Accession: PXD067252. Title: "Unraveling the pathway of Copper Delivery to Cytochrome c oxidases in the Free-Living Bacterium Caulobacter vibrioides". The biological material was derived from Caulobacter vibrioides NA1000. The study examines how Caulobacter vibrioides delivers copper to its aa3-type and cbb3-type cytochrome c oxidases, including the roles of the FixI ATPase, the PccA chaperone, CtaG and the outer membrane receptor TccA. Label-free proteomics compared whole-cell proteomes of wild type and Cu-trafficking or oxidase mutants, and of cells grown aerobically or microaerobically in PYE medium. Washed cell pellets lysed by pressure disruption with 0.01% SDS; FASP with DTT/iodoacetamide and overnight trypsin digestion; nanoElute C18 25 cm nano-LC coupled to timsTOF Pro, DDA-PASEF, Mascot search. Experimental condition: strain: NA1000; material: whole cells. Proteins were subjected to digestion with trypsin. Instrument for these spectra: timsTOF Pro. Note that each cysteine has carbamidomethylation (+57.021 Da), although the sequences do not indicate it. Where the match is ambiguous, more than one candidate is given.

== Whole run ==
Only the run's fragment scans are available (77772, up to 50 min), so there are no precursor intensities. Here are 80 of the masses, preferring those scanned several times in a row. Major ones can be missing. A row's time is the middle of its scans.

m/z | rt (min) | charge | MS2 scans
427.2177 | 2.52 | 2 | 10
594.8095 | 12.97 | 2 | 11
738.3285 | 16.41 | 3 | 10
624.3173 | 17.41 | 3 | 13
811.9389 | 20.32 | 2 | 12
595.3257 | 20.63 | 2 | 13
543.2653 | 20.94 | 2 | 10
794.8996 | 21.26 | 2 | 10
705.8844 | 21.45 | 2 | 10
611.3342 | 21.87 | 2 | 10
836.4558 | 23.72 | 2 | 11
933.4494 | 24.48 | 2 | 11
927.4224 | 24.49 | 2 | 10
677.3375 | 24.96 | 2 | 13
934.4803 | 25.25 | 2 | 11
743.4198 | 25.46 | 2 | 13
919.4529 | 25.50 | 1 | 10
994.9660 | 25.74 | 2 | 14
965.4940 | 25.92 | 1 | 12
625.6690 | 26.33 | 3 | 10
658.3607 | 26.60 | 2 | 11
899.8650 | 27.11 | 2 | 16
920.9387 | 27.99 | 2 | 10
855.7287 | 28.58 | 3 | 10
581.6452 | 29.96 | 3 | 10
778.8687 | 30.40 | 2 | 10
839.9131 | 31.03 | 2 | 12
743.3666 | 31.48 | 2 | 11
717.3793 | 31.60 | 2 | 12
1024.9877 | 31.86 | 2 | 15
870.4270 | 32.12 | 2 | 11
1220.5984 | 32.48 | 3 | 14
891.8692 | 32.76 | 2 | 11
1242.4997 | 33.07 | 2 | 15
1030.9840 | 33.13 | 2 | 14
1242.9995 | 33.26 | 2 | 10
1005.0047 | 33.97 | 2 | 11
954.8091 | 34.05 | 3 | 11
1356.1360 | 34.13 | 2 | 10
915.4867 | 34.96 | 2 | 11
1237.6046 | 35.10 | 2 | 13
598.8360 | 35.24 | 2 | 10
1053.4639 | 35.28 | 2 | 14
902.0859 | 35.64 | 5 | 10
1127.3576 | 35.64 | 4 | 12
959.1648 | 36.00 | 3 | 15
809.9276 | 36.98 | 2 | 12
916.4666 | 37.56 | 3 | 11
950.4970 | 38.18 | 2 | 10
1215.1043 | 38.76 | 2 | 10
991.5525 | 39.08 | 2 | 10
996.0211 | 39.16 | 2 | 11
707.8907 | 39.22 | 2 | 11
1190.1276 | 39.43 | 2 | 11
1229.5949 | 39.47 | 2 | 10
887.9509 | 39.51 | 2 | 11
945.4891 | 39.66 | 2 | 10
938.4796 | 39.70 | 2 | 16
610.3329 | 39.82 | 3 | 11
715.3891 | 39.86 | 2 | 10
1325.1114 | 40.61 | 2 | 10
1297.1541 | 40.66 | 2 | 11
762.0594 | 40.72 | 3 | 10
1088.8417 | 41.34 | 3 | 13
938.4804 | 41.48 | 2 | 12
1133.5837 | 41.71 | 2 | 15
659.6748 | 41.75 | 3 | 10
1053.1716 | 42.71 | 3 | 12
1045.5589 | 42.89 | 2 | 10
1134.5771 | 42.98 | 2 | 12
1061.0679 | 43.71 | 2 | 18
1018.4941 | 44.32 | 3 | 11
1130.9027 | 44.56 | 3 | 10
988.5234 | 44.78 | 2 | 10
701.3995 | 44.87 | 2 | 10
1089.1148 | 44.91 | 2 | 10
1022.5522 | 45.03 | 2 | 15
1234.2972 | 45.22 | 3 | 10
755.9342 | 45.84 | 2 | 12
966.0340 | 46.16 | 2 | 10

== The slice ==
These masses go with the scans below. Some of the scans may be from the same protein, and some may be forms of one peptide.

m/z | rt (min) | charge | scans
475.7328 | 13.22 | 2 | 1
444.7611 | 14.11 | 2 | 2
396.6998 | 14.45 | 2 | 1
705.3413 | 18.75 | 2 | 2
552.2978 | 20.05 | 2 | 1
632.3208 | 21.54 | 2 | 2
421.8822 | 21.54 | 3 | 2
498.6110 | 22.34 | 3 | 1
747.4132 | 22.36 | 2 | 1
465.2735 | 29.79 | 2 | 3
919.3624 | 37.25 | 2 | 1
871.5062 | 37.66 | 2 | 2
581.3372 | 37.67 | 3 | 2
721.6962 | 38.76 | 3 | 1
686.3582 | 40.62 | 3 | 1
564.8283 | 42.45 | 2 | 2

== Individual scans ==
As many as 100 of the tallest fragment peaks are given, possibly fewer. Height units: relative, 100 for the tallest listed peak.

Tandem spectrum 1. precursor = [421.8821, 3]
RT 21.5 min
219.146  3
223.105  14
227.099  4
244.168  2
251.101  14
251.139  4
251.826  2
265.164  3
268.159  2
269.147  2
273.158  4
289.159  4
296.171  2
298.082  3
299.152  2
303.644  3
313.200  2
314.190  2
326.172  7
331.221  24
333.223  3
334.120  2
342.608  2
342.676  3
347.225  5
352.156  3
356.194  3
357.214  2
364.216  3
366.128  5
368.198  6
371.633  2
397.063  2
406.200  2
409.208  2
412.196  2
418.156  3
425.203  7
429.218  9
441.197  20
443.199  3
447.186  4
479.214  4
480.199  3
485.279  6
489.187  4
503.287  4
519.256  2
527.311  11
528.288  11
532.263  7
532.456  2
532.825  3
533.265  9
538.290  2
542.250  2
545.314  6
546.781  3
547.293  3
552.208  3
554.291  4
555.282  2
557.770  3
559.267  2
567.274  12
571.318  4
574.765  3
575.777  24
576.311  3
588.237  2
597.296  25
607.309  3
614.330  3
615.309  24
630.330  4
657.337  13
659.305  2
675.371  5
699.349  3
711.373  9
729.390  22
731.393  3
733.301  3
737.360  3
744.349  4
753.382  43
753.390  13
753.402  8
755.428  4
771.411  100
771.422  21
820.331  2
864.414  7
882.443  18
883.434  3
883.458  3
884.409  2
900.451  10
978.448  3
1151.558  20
First choice: ISYEPEVDRR (firm, 99%)
From: Cold shock protein CspA (cspA, A0A0H3CB60)
Interpreted peaks: y_6 = 771.411; int(PEVDR) = 597.296; y_9++ = 575.777; y_2 = 331.221; int(PEVD) = 441.197; y_7-H2O = 882.443; y_5-NH3 = 657.337; y_4-H2O = 527.311; y_4-NH3 = 528.288; y_7 = 900.451; y_3-NH3 = 429.218; y_6-H2O = 753.402; y_8++ = 532.263; int(PEV) = 326.172; y_4 = 545.314; y_4++ = 273.158; y_7-NH3 = 883.434; y_2-NH3 = 314.190

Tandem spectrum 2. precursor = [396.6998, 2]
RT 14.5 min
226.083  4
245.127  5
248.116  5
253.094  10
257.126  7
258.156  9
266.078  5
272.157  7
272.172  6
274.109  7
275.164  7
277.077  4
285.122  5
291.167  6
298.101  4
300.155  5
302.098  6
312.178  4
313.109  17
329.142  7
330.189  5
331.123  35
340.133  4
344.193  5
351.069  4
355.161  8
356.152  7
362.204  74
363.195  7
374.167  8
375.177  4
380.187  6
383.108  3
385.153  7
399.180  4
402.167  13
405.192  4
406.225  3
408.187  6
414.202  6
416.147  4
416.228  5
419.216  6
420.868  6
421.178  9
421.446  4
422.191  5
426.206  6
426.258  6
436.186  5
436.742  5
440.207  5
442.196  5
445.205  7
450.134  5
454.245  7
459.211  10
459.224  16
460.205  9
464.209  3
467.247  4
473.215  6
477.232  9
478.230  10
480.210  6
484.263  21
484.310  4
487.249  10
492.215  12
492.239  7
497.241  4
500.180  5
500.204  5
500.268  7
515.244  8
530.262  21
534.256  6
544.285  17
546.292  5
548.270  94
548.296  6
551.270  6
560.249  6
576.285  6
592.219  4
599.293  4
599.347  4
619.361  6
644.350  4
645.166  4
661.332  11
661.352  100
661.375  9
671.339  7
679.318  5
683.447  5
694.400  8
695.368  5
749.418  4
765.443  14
First choice: MLADSGAK (firm, 98%)
From: 3-hydroxyisobutyryl-CoA hydrolase (CCNA_01414, A0A0H3C7V7)
Interpreted peaks: y_7 = 661.352; y_6 = 548.270; y_4 = 362.204; int(ADSG) = 331.123; y_6-H2O = 530.262; y_5-H2O = 459.224; y_5 = 477.232; y_5-NH3 = 460.205; int(LAD) = 300.155; y_4-H2O = 344.193

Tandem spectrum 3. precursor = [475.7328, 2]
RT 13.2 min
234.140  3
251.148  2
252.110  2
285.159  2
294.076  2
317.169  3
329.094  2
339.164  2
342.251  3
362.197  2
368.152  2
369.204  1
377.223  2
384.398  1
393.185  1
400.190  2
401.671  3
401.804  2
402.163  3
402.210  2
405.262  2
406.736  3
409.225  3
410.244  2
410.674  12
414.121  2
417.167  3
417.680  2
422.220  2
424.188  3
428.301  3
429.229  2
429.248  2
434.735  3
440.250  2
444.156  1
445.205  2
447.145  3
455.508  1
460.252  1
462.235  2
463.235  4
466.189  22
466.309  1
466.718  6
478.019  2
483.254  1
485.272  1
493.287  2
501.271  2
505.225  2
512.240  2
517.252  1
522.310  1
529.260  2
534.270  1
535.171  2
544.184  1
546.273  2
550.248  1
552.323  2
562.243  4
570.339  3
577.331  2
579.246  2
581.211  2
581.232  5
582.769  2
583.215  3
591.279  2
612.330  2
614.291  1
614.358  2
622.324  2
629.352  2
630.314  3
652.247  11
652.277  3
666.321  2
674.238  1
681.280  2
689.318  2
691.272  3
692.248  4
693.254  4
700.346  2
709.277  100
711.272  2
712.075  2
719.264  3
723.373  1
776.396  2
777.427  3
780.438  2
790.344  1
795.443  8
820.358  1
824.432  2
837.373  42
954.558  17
First choice: IKGADCMR (firm, 99%)
From: 3-hydroxyisobutyryl-CoA hydrolase (CCNA_01414, A0A0H3C7V7)
Interpreted peaks: y_6 = 709.277; y_7 = 837.373; y_3 = 466.189; y_7-NH3++ = 410.674; y_5 = 652.247; precursor-H2O++ = 466.718; y_6-NH3 = 692.248; y_6-H2O = 691.272; y_4 = 581.211; b_5 = 485.272; y_7-NH3 = 820.358

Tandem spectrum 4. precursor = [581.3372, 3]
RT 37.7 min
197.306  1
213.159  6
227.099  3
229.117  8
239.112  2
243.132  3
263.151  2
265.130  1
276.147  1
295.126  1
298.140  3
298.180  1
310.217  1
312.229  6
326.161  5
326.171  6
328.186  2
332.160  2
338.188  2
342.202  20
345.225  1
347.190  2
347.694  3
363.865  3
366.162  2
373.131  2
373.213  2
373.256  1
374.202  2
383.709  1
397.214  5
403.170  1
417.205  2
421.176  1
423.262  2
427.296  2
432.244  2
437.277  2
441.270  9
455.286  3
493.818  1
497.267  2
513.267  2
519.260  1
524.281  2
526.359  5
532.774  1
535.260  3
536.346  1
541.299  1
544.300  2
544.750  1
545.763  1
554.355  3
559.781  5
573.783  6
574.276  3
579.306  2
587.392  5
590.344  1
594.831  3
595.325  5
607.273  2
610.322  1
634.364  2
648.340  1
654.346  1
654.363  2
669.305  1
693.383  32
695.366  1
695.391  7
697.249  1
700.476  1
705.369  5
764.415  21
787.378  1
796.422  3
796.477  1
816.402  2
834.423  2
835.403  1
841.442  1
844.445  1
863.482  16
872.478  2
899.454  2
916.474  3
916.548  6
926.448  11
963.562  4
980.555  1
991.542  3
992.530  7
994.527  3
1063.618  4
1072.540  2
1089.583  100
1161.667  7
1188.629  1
First choice: VLVELVPEVAPNHVAR (firm, 99%)
From: peptidylprolyl isomerase (CCNA_01654, A0A0H3C747)
Interpreted peaks: y_10 = 1089.583; y_6 = 693.383; y_7 = 764.415; int(LVE) = 342.202; y_8 = 863.482; b_4 = 441.270; int(VE) = 229.117; y_9 = 992.530; b_3 = 312.229; int(VPE) = 326.171; b_2 = 213.159; a_5 = 526.359; int(EL) = 243.132; b_5 = 554.355; y_11++ = 594.831; int(LVEL) = 455.286; y_8++ = 432.244; b_4-H2O = 423.262; y_5-NH3 = 579.306; y_10-NH3 = 1072.540; y_7-NH3++ = 374.202; y_6++ = 347.190; b_5-H2O = 536.346; y_11 = 1188.629; y_3 = 345.225

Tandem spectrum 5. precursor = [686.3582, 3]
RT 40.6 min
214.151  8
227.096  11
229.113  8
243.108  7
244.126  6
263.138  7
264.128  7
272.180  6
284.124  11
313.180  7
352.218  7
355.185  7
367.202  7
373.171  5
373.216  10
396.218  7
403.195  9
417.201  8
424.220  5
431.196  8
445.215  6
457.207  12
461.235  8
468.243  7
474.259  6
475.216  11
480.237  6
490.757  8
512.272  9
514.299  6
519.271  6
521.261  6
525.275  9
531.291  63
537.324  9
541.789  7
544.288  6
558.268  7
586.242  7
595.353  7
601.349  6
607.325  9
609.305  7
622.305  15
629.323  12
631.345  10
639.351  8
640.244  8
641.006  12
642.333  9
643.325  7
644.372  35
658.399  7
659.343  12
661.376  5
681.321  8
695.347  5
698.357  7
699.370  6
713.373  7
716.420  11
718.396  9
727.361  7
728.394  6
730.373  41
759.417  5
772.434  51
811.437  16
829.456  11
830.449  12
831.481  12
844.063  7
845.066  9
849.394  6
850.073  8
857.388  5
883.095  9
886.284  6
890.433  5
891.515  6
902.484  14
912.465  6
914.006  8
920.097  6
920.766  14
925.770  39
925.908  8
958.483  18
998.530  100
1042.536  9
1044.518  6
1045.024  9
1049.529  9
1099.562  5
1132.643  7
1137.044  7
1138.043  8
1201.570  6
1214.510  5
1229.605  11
First choice: TPFEALAVETPEGAISATPR (firm, 99%)
From: 2-dehydropantoate 2-reductase (CC_0261, Q9ABG6)
Interpreted peaks: y_10 = 998.530; y_5 = 531.291; y_8 = 772.434; b_7 = 730.373; y_6 = 644.372; b_9 = 958.483; b_8-H2O = 811.437; b_4-H2O = 457.207; b_6 = 659.343; int(PEG) = 284.124; b_8 = 829.456; b_4 = 475.216; y_3 = 373.216; a_6 = 631.345; y_10-H2O++ = 490.757; int(PEGAI) = 468.243; y_11 = 1099.562

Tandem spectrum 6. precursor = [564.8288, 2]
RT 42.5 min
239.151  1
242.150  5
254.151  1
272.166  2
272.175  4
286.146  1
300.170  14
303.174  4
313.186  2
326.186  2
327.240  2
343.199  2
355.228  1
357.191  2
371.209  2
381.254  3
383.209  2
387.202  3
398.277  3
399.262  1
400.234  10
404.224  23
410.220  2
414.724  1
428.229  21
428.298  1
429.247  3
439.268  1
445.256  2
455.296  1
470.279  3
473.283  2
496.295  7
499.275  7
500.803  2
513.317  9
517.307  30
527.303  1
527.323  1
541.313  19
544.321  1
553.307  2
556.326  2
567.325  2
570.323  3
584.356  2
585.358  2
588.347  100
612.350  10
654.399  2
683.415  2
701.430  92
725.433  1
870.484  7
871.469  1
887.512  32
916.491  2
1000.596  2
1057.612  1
First choice: AGLWLALTGAR (firm, 99%)
From: 3-hydroxyisobutyryl-CoA hydrolase (CCNA_01414, A0A0H3C7V7)
Interpreted peaks: y_6 = 588.347; y_7 = 701.430; y_8 = 887.512; y_5 = 517.307; y_4 = 404.224; b_4 = 428.229; b_5 = 541.313; int(LW) = 300.170; a_4 = 400.234; b_6 = 612.350; a_5 = 513.317; y_8-NH3 = 870.484; b_3 = 242.150; int(LW-CO) = 272.175; y_3 = 303.174; int(GLWL) = 470.279; y_4-NH3 = 387.202; b_4-H2O = 410.220; int(WLA) = 371.209; a_6 = 584.356; int(ALTG) = 343.199; int(GLW) = 357.191; y_9++ = 500.803; y_7-H2O = 683.415; y_9 = 1000.596; b_7 = 725.433; y_10 = 1057.612; int(LALT) = 399.262

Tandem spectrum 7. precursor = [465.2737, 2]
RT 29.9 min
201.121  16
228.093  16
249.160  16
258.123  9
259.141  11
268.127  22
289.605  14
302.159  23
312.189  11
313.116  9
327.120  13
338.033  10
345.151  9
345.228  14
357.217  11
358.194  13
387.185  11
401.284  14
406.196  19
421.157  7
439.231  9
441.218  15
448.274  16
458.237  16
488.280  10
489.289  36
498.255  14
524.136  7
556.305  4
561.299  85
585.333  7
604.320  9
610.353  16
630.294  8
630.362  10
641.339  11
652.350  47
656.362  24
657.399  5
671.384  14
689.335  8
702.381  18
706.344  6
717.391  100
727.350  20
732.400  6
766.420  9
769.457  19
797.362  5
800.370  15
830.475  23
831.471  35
First choice: VISGLDAVR (firm, 99%)
From: peptidylprolyl isomerase (CCNA_01654, A0A0H3C747)
Interpreted peaks: y_7 = 717.391; b_7 = 656.362; y_8 = 830.475; y_3 = 345.228; b_4 = 357.217; y_6 = 630.362; b_6 = 585.333; y_5-NH3 = 556.305

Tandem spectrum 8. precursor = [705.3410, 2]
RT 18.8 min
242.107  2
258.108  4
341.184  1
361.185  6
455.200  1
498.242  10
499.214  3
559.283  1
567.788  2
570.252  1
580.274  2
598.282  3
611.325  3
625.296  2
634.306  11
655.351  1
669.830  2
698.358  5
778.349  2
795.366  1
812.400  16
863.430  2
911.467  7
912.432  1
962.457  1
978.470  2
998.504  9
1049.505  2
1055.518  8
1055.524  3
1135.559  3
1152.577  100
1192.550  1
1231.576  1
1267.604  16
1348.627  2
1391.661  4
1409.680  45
First choice: AADPGSVNSLHADR (firm, 99%)
From: 2-dehydropantoate 2-reductase (CC_0261, Q9ABG6)
Interpreted peaks: y_11 = 1152.577; precursor = 1409.680; y_7 = 812.400; y_12 = 1267.604; y_12++ = 634.306; y_4 = 498.242; y_9 = 998.504; y_8 = 911.467; y_3 = 361.185; y_6 = 698.358; b_3 = 258.108; y_11-NH3 = 1135.559; y_10 = 1055.524; b_7 = 598.282; y_5 = 611.325; b_6 = 499.214; y_13++ = 669.830; y_12-H2O++ = 625.296; b_7-H2O = 580.274; b_11 = 1049.505; y_11-H2O++ = 567.788; b_10 = 912.432; int(PGSV) = 341.184; y_7-NH3 = 795.366

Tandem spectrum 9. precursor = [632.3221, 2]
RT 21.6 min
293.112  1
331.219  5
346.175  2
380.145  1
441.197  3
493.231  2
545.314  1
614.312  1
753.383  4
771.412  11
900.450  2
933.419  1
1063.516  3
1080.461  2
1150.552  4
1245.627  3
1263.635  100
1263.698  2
Same neutral mass as scan 1, at another charge and at about the same time. Recurring here: scan 1's y_2, y_4, y_6 and y_7.
First choice: ISYEPEVDRR (firm, 99%)
From: Cold shock protein CspA (cspA, A0A0H3CB60)
Interpreted peaks: precursor = 1263.635; y_6 = 771.412; y_2 = 331.219; y_9 = 1150.552; y_8 = 1063.516; b_3-H2O = 346.175; b_4 = 493.231; y_7 = 900.450; b_8 = 933.419; y_4 = 545.314

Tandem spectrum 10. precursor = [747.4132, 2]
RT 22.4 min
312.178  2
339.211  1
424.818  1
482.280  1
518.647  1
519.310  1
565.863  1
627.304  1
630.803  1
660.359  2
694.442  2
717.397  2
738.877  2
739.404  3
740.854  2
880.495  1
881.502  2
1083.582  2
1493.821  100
First choice: ATVADRDAIVAVHR (good, 90%)
From: RimI-like acetyltransferase (CCNA_01681, A0A0H3C8J2)
Interpreted peaks: precursor = 1493.821; b_11 = 1083.582; b_13++ = 660.359; y_2 = 312.178; y_6 = 694.442; y_4 = 482.280; y_8 = 880.495

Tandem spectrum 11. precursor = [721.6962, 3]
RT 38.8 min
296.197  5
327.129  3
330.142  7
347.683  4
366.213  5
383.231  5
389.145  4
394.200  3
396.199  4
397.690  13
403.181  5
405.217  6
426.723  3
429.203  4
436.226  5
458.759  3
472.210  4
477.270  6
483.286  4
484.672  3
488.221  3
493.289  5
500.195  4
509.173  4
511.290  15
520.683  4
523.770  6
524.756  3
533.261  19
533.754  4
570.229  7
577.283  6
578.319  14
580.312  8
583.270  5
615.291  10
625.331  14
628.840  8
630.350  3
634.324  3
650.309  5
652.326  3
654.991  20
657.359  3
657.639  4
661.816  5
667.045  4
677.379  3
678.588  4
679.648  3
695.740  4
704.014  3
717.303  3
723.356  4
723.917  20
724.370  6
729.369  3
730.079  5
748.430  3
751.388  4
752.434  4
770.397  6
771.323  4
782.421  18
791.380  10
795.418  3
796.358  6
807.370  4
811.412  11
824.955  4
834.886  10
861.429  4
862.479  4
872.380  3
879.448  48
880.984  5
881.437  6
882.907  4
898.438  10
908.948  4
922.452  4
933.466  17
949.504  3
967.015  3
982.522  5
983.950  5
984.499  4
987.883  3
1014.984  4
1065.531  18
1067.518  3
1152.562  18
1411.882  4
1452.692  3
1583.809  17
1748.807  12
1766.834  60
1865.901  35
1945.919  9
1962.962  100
First choice: SLPVVSQNWSWSDVTSDKK (firm, 99%)
From: peptidylprolyl isomerase (CCNA_01654, A0A0H3C747)
Interpreted peaks: y_17 = 1962.962; y_15 = 1766.834; y_8 = 879.448; y_16 = 1865.901; y_17+++ = 654.991; y_9++ = 533.261; y_10 = 1152.562; y_9 = 1065.531; y_16++ = 933.466; int(PVVSQ) = 511.290; int(PVVSQN) = 625.331; y_5 = 578.319; y_15-H2O = 1748.807; y_17-NH3 = 1945.919; int(SQN) = 330.142; y_4 = 477.270; int(PVVS) = 383.231; int(PVV) = 296.197; y_8-H2O = 861.429; y_9-NH3++ = 524.756; y_12 = 1452.692; y_6 = 677.379; int(WSDV) = 488.221

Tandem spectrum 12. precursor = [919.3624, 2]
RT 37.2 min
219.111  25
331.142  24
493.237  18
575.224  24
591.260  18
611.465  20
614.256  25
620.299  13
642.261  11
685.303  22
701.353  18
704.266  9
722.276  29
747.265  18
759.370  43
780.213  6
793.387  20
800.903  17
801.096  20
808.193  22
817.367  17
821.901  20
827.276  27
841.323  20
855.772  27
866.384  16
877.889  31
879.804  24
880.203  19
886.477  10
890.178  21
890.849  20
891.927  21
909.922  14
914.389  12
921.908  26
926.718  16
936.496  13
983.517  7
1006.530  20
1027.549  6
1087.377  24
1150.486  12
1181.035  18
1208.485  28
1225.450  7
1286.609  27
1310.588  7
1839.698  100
First choice: GAAMEDFADNMAM(ox)EYR (good, 90%)
From: 3-hydroxyisobutyryl-CoA hydrolase (CCNA_01414, A0A0H3C7V7)
Interpreted peaks: b_7 = 722.276; y_4 = 614.256; b_4 = 331.142; b_6 = 575.224; y_5 = 685.303; y_15++ = 890.849; y_7-CH4SO = 866.384; b_7-H2O = 704.266

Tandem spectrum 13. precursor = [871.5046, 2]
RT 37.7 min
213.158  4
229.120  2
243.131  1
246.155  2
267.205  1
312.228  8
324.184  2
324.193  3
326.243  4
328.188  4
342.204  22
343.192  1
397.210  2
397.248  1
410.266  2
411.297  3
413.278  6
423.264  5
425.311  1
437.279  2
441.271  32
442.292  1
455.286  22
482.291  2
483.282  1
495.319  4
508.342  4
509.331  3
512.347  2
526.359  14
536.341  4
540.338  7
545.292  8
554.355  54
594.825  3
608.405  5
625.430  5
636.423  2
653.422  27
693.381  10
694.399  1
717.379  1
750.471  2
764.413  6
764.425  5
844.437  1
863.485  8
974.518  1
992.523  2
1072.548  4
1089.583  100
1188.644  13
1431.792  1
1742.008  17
Same neutral mass as scan 4, at another charge and at about the same time. Recurring here: that scan's b_5, y_6, y_7, y_8, y_9, y_10, y_11 and y_11++.
First choice: VLVELVPEVAPNHVAR (firm, 99%)
From: peptidylprolyl isomerase (CCNA_01654, A0A0H3C747)
Interpreted peaks: y_10 = 1089.583; b_5 = 554.355; b_4 = 441.271; b_6 = 653.422; int(LVE) = 342.204; int(LVEL) = 455.286; a_5 = 526.359; y_11 = 1188.644; y_6 = 693.381; y_8 = 863.485; y_10++ = 545.292; b_3 = 312.228; y_7 = 764.413; a_4 = 413.278; b_4-H2O = 423.264; a_6 = 625.430; y_10-NH3 = 1072.548; b_2 = 213.158; b_5-H2O = 536.341; int(LVE-H2O) = 324.193; y_11++ = 594.825; b_7 = 750.471; y_4 = 482.291; int(VE) = 229.120; int(PEVA) = 397.210; y_9 = 992.523; y_2 = 246.155; y_9-H2O = 974.518

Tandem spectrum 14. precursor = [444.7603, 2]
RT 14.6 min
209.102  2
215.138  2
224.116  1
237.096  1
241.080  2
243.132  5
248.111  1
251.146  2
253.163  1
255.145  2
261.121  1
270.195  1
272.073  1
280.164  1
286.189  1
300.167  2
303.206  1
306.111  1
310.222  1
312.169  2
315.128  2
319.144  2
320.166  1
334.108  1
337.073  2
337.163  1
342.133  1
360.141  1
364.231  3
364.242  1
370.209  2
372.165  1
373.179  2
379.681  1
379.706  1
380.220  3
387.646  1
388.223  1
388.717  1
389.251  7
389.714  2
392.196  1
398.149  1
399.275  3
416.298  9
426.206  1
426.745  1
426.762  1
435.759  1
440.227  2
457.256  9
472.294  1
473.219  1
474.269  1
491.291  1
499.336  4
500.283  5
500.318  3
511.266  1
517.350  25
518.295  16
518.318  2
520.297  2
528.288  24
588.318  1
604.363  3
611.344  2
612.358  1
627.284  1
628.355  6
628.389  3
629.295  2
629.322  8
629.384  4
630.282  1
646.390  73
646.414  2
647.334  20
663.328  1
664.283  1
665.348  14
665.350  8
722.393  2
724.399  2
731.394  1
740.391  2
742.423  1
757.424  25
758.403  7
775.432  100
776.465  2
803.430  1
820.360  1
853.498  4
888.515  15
First choice: IEETLRK (firm, 98%)
From: 3-hydroxyisobutyryl-CoA hydrolase (CCNA_01414, A0A0H3C7V7)
Interpreted peaks: y_6 = 775.432; y_5 = 646.390; y_6-H2O = 757.424; y_4 = 517.350; precursor = 888.515; y_3 = 416.298; y_6-NH3 = 758.403; int(ETLR) = 500.283; b_2 = 243.132; y_4-H2O = 499.336; y_3-NH3 = 399.275; y_5-H2O = 628.389; y_4-NH3 = 500.318; b_6-H2O = 724.399; a_2 = 215.138; b_4 = 473.219; int(EET) = 360.141; int(LR) = 270.195; y_2-NH3 = 286.189; y_6-NH3++ = 379.706; precursor-H2O++ = 435.759; b_6 = 742.423; y_6++ = 388.223

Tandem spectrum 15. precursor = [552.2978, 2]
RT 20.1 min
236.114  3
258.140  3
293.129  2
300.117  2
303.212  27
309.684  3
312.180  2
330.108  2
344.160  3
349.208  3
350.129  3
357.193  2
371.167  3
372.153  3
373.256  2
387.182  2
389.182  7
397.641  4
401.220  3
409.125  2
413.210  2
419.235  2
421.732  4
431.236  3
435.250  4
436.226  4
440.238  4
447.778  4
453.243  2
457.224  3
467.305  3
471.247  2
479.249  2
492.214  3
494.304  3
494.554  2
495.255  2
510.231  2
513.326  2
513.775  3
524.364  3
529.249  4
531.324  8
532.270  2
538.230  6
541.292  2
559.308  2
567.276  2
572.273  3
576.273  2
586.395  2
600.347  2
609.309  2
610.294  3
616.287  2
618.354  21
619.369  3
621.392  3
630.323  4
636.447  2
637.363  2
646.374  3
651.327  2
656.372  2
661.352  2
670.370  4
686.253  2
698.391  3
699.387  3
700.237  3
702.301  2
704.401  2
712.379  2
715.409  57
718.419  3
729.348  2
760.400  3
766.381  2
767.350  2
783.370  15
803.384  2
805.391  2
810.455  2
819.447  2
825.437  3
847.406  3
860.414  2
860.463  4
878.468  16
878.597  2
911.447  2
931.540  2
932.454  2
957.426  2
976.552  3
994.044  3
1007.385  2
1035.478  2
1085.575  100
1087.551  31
First choice: QPYPSLDKR (firm, 99%)
From: peptidylprolyl isomerase (CCNA_01654, A0A0H3C747)
Interpreted peaks: y_6 = 715.409; y_2 = 303.212; y_5 = 618.354; y_7 = 878.468; b_7-H2O = 783.370; y_4 = 531.324; b_3 = 389.182; y_7-H2O = 860.463; y_3-NH3 = 401.220; y_5++ = 309.684; y_6-NH3 = 698.391; y_6-H2O++ = 349.208; b_3-NH3 = 372.153; b_3-H2O = 371.167; y_5-H2O = 600.347; b_8-H2O = 911.447

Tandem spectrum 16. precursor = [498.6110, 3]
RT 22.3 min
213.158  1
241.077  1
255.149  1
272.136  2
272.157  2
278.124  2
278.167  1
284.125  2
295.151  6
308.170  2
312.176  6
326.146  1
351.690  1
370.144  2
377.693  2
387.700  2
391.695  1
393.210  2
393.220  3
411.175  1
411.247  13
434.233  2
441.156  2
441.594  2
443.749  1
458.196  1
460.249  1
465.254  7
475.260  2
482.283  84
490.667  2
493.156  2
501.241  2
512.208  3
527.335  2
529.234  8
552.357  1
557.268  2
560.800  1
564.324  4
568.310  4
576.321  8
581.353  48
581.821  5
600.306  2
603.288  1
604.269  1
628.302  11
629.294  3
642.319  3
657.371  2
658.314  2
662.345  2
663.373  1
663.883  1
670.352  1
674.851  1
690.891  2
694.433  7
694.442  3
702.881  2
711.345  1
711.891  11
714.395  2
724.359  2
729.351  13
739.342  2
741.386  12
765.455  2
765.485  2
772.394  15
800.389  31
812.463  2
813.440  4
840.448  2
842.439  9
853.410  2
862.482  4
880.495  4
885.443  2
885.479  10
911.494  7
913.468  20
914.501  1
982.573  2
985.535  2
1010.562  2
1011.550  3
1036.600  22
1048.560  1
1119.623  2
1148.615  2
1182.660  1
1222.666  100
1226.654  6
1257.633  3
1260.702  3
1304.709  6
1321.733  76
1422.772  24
The same neutral mass as scan 10, in a different charge state and at about the same time. The peaks in common include that scan's y_2, y_4, y_6 and y_8.
First choice: ATVADRDAIVAVHR (firm, 99%)
From: RimI-like acetyltransferase (CCNA_01681, A0A0H3C8J2)
Interpreted peaks: y_11 = 1222.666; y_4 = 482.283; y_12 = 1321.733; y_5 = 581.353; b_8 = 800.389; y_13 = 1422.772; y_9 = 1036.600; b_9 = 913.468; a_8 = 772.394; y_3 = 411.247; b_7 = 729.351; y_13++ = 711.891; a_9 = 885.479; y_10++ = 576.321; y_6 = 694.433; y_4-NH3 = 465.254; y_12-NH3 = 1304.709; y_2-NH3 = 295.151; y_2 = 312.176; y_5-NH3 = 564.324; y_8-H2O = 862.482; y_8 = 880.495; y_13-H2O++ = 702.881; b_3 = 272.157; int(AVH) = 308.170; int(DR) = 272.136; y_7 = 765.485; b_12 = 1182.660; int(ADRD) = 458.196; b_7-H2O = 711.345; int(IV) = 213.158; b_8-H2O++ = 391.695

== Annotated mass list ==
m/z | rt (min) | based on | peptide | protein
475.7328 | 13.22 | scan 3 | IKGADCMR | 3-hydroxyisobutyryl-CoA hydrolase (A0A0H3C7V7)
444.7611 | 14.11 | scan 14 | IEETLRK | 3-hydroxyisobutyryl-CoA hydrolase (A0A0H3C7V7)
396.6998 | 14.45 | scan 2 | MLADSGAK | 3-hydroxyisobutyryl-CoA hydrolase (A0A0H3C7V7)
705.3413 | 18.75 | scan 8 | AADPGSVNSLHADR | CC_0261
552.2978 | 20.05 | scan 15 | QPYPSLDKR | peptidylprolyl isomerase (A0A0H3C747)
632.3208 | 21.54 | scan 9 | ISYEPEVDRR | cspA
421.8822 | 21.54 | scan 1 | ISYEPEVDRR | cspA
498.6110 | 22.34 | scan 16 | ATVADRDAIVAVHR | RimI-like acetyltransferase (A0A0H3C8J2)
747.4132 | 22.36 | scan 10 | ATVADRDAIVAVHR | RimI-like acetyltransferase (A0A0H3C8J2)
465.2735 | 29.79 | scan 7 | VISGLDAVR | peptidylprolyl isomerase (A0A0H3C747)
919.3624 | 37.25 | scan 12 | GAAMEDFADNMAM(ox)EYR | 3-hydroxyisobutyryl-CoA hydrolase (A0A0H3C7V7)
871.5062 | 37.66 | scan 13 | VLVELVPEVAPNHVAR | peptidylprolyl isomerase (A0A0H3C747)
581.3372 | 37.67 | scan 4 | VLVELVPEVAPNHVAR | peptidylprolyl isomerase (A0A0H3C747)
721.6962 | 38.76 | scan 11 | SLPVVSQNWSWSDVTSDKK | peptidylprolyl isomerase (A0A0H3C747)
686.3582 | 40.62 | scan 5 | TPFEALAVETPEGAISATPR | CC_0261
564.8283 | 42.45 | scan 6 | AGLWLALTGAR | 3-hydroxyisobutyryl-CoA hydrolase (A0A0H3C7V7)

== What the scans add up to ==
- Scans 2, 3, 6, 12 and 14: 5 peptides of 3-hydroxyisobutyryl-CoA hydrolase (CCNA_01414, A0A0H3C7V7). These scans cover residues 71-78, 160-178, 205-211 and 277-292 of its 350 residues.
- Scans 4, 7, 11, 13 and 15: 4 peptides of peptidylprolyl isomerase (CCNA_01654, A0A0H3C747). These scans cover residues 53-68, 140-158, 190-198 and 205-213 of its 282 residues.
- Scans 5 and 8: 2 peptides of 2-dehydropantoate 2-reductase (CC_0261, Q9ABG6). These scans cover residues 34-53 and 236-249 of its 290 residues.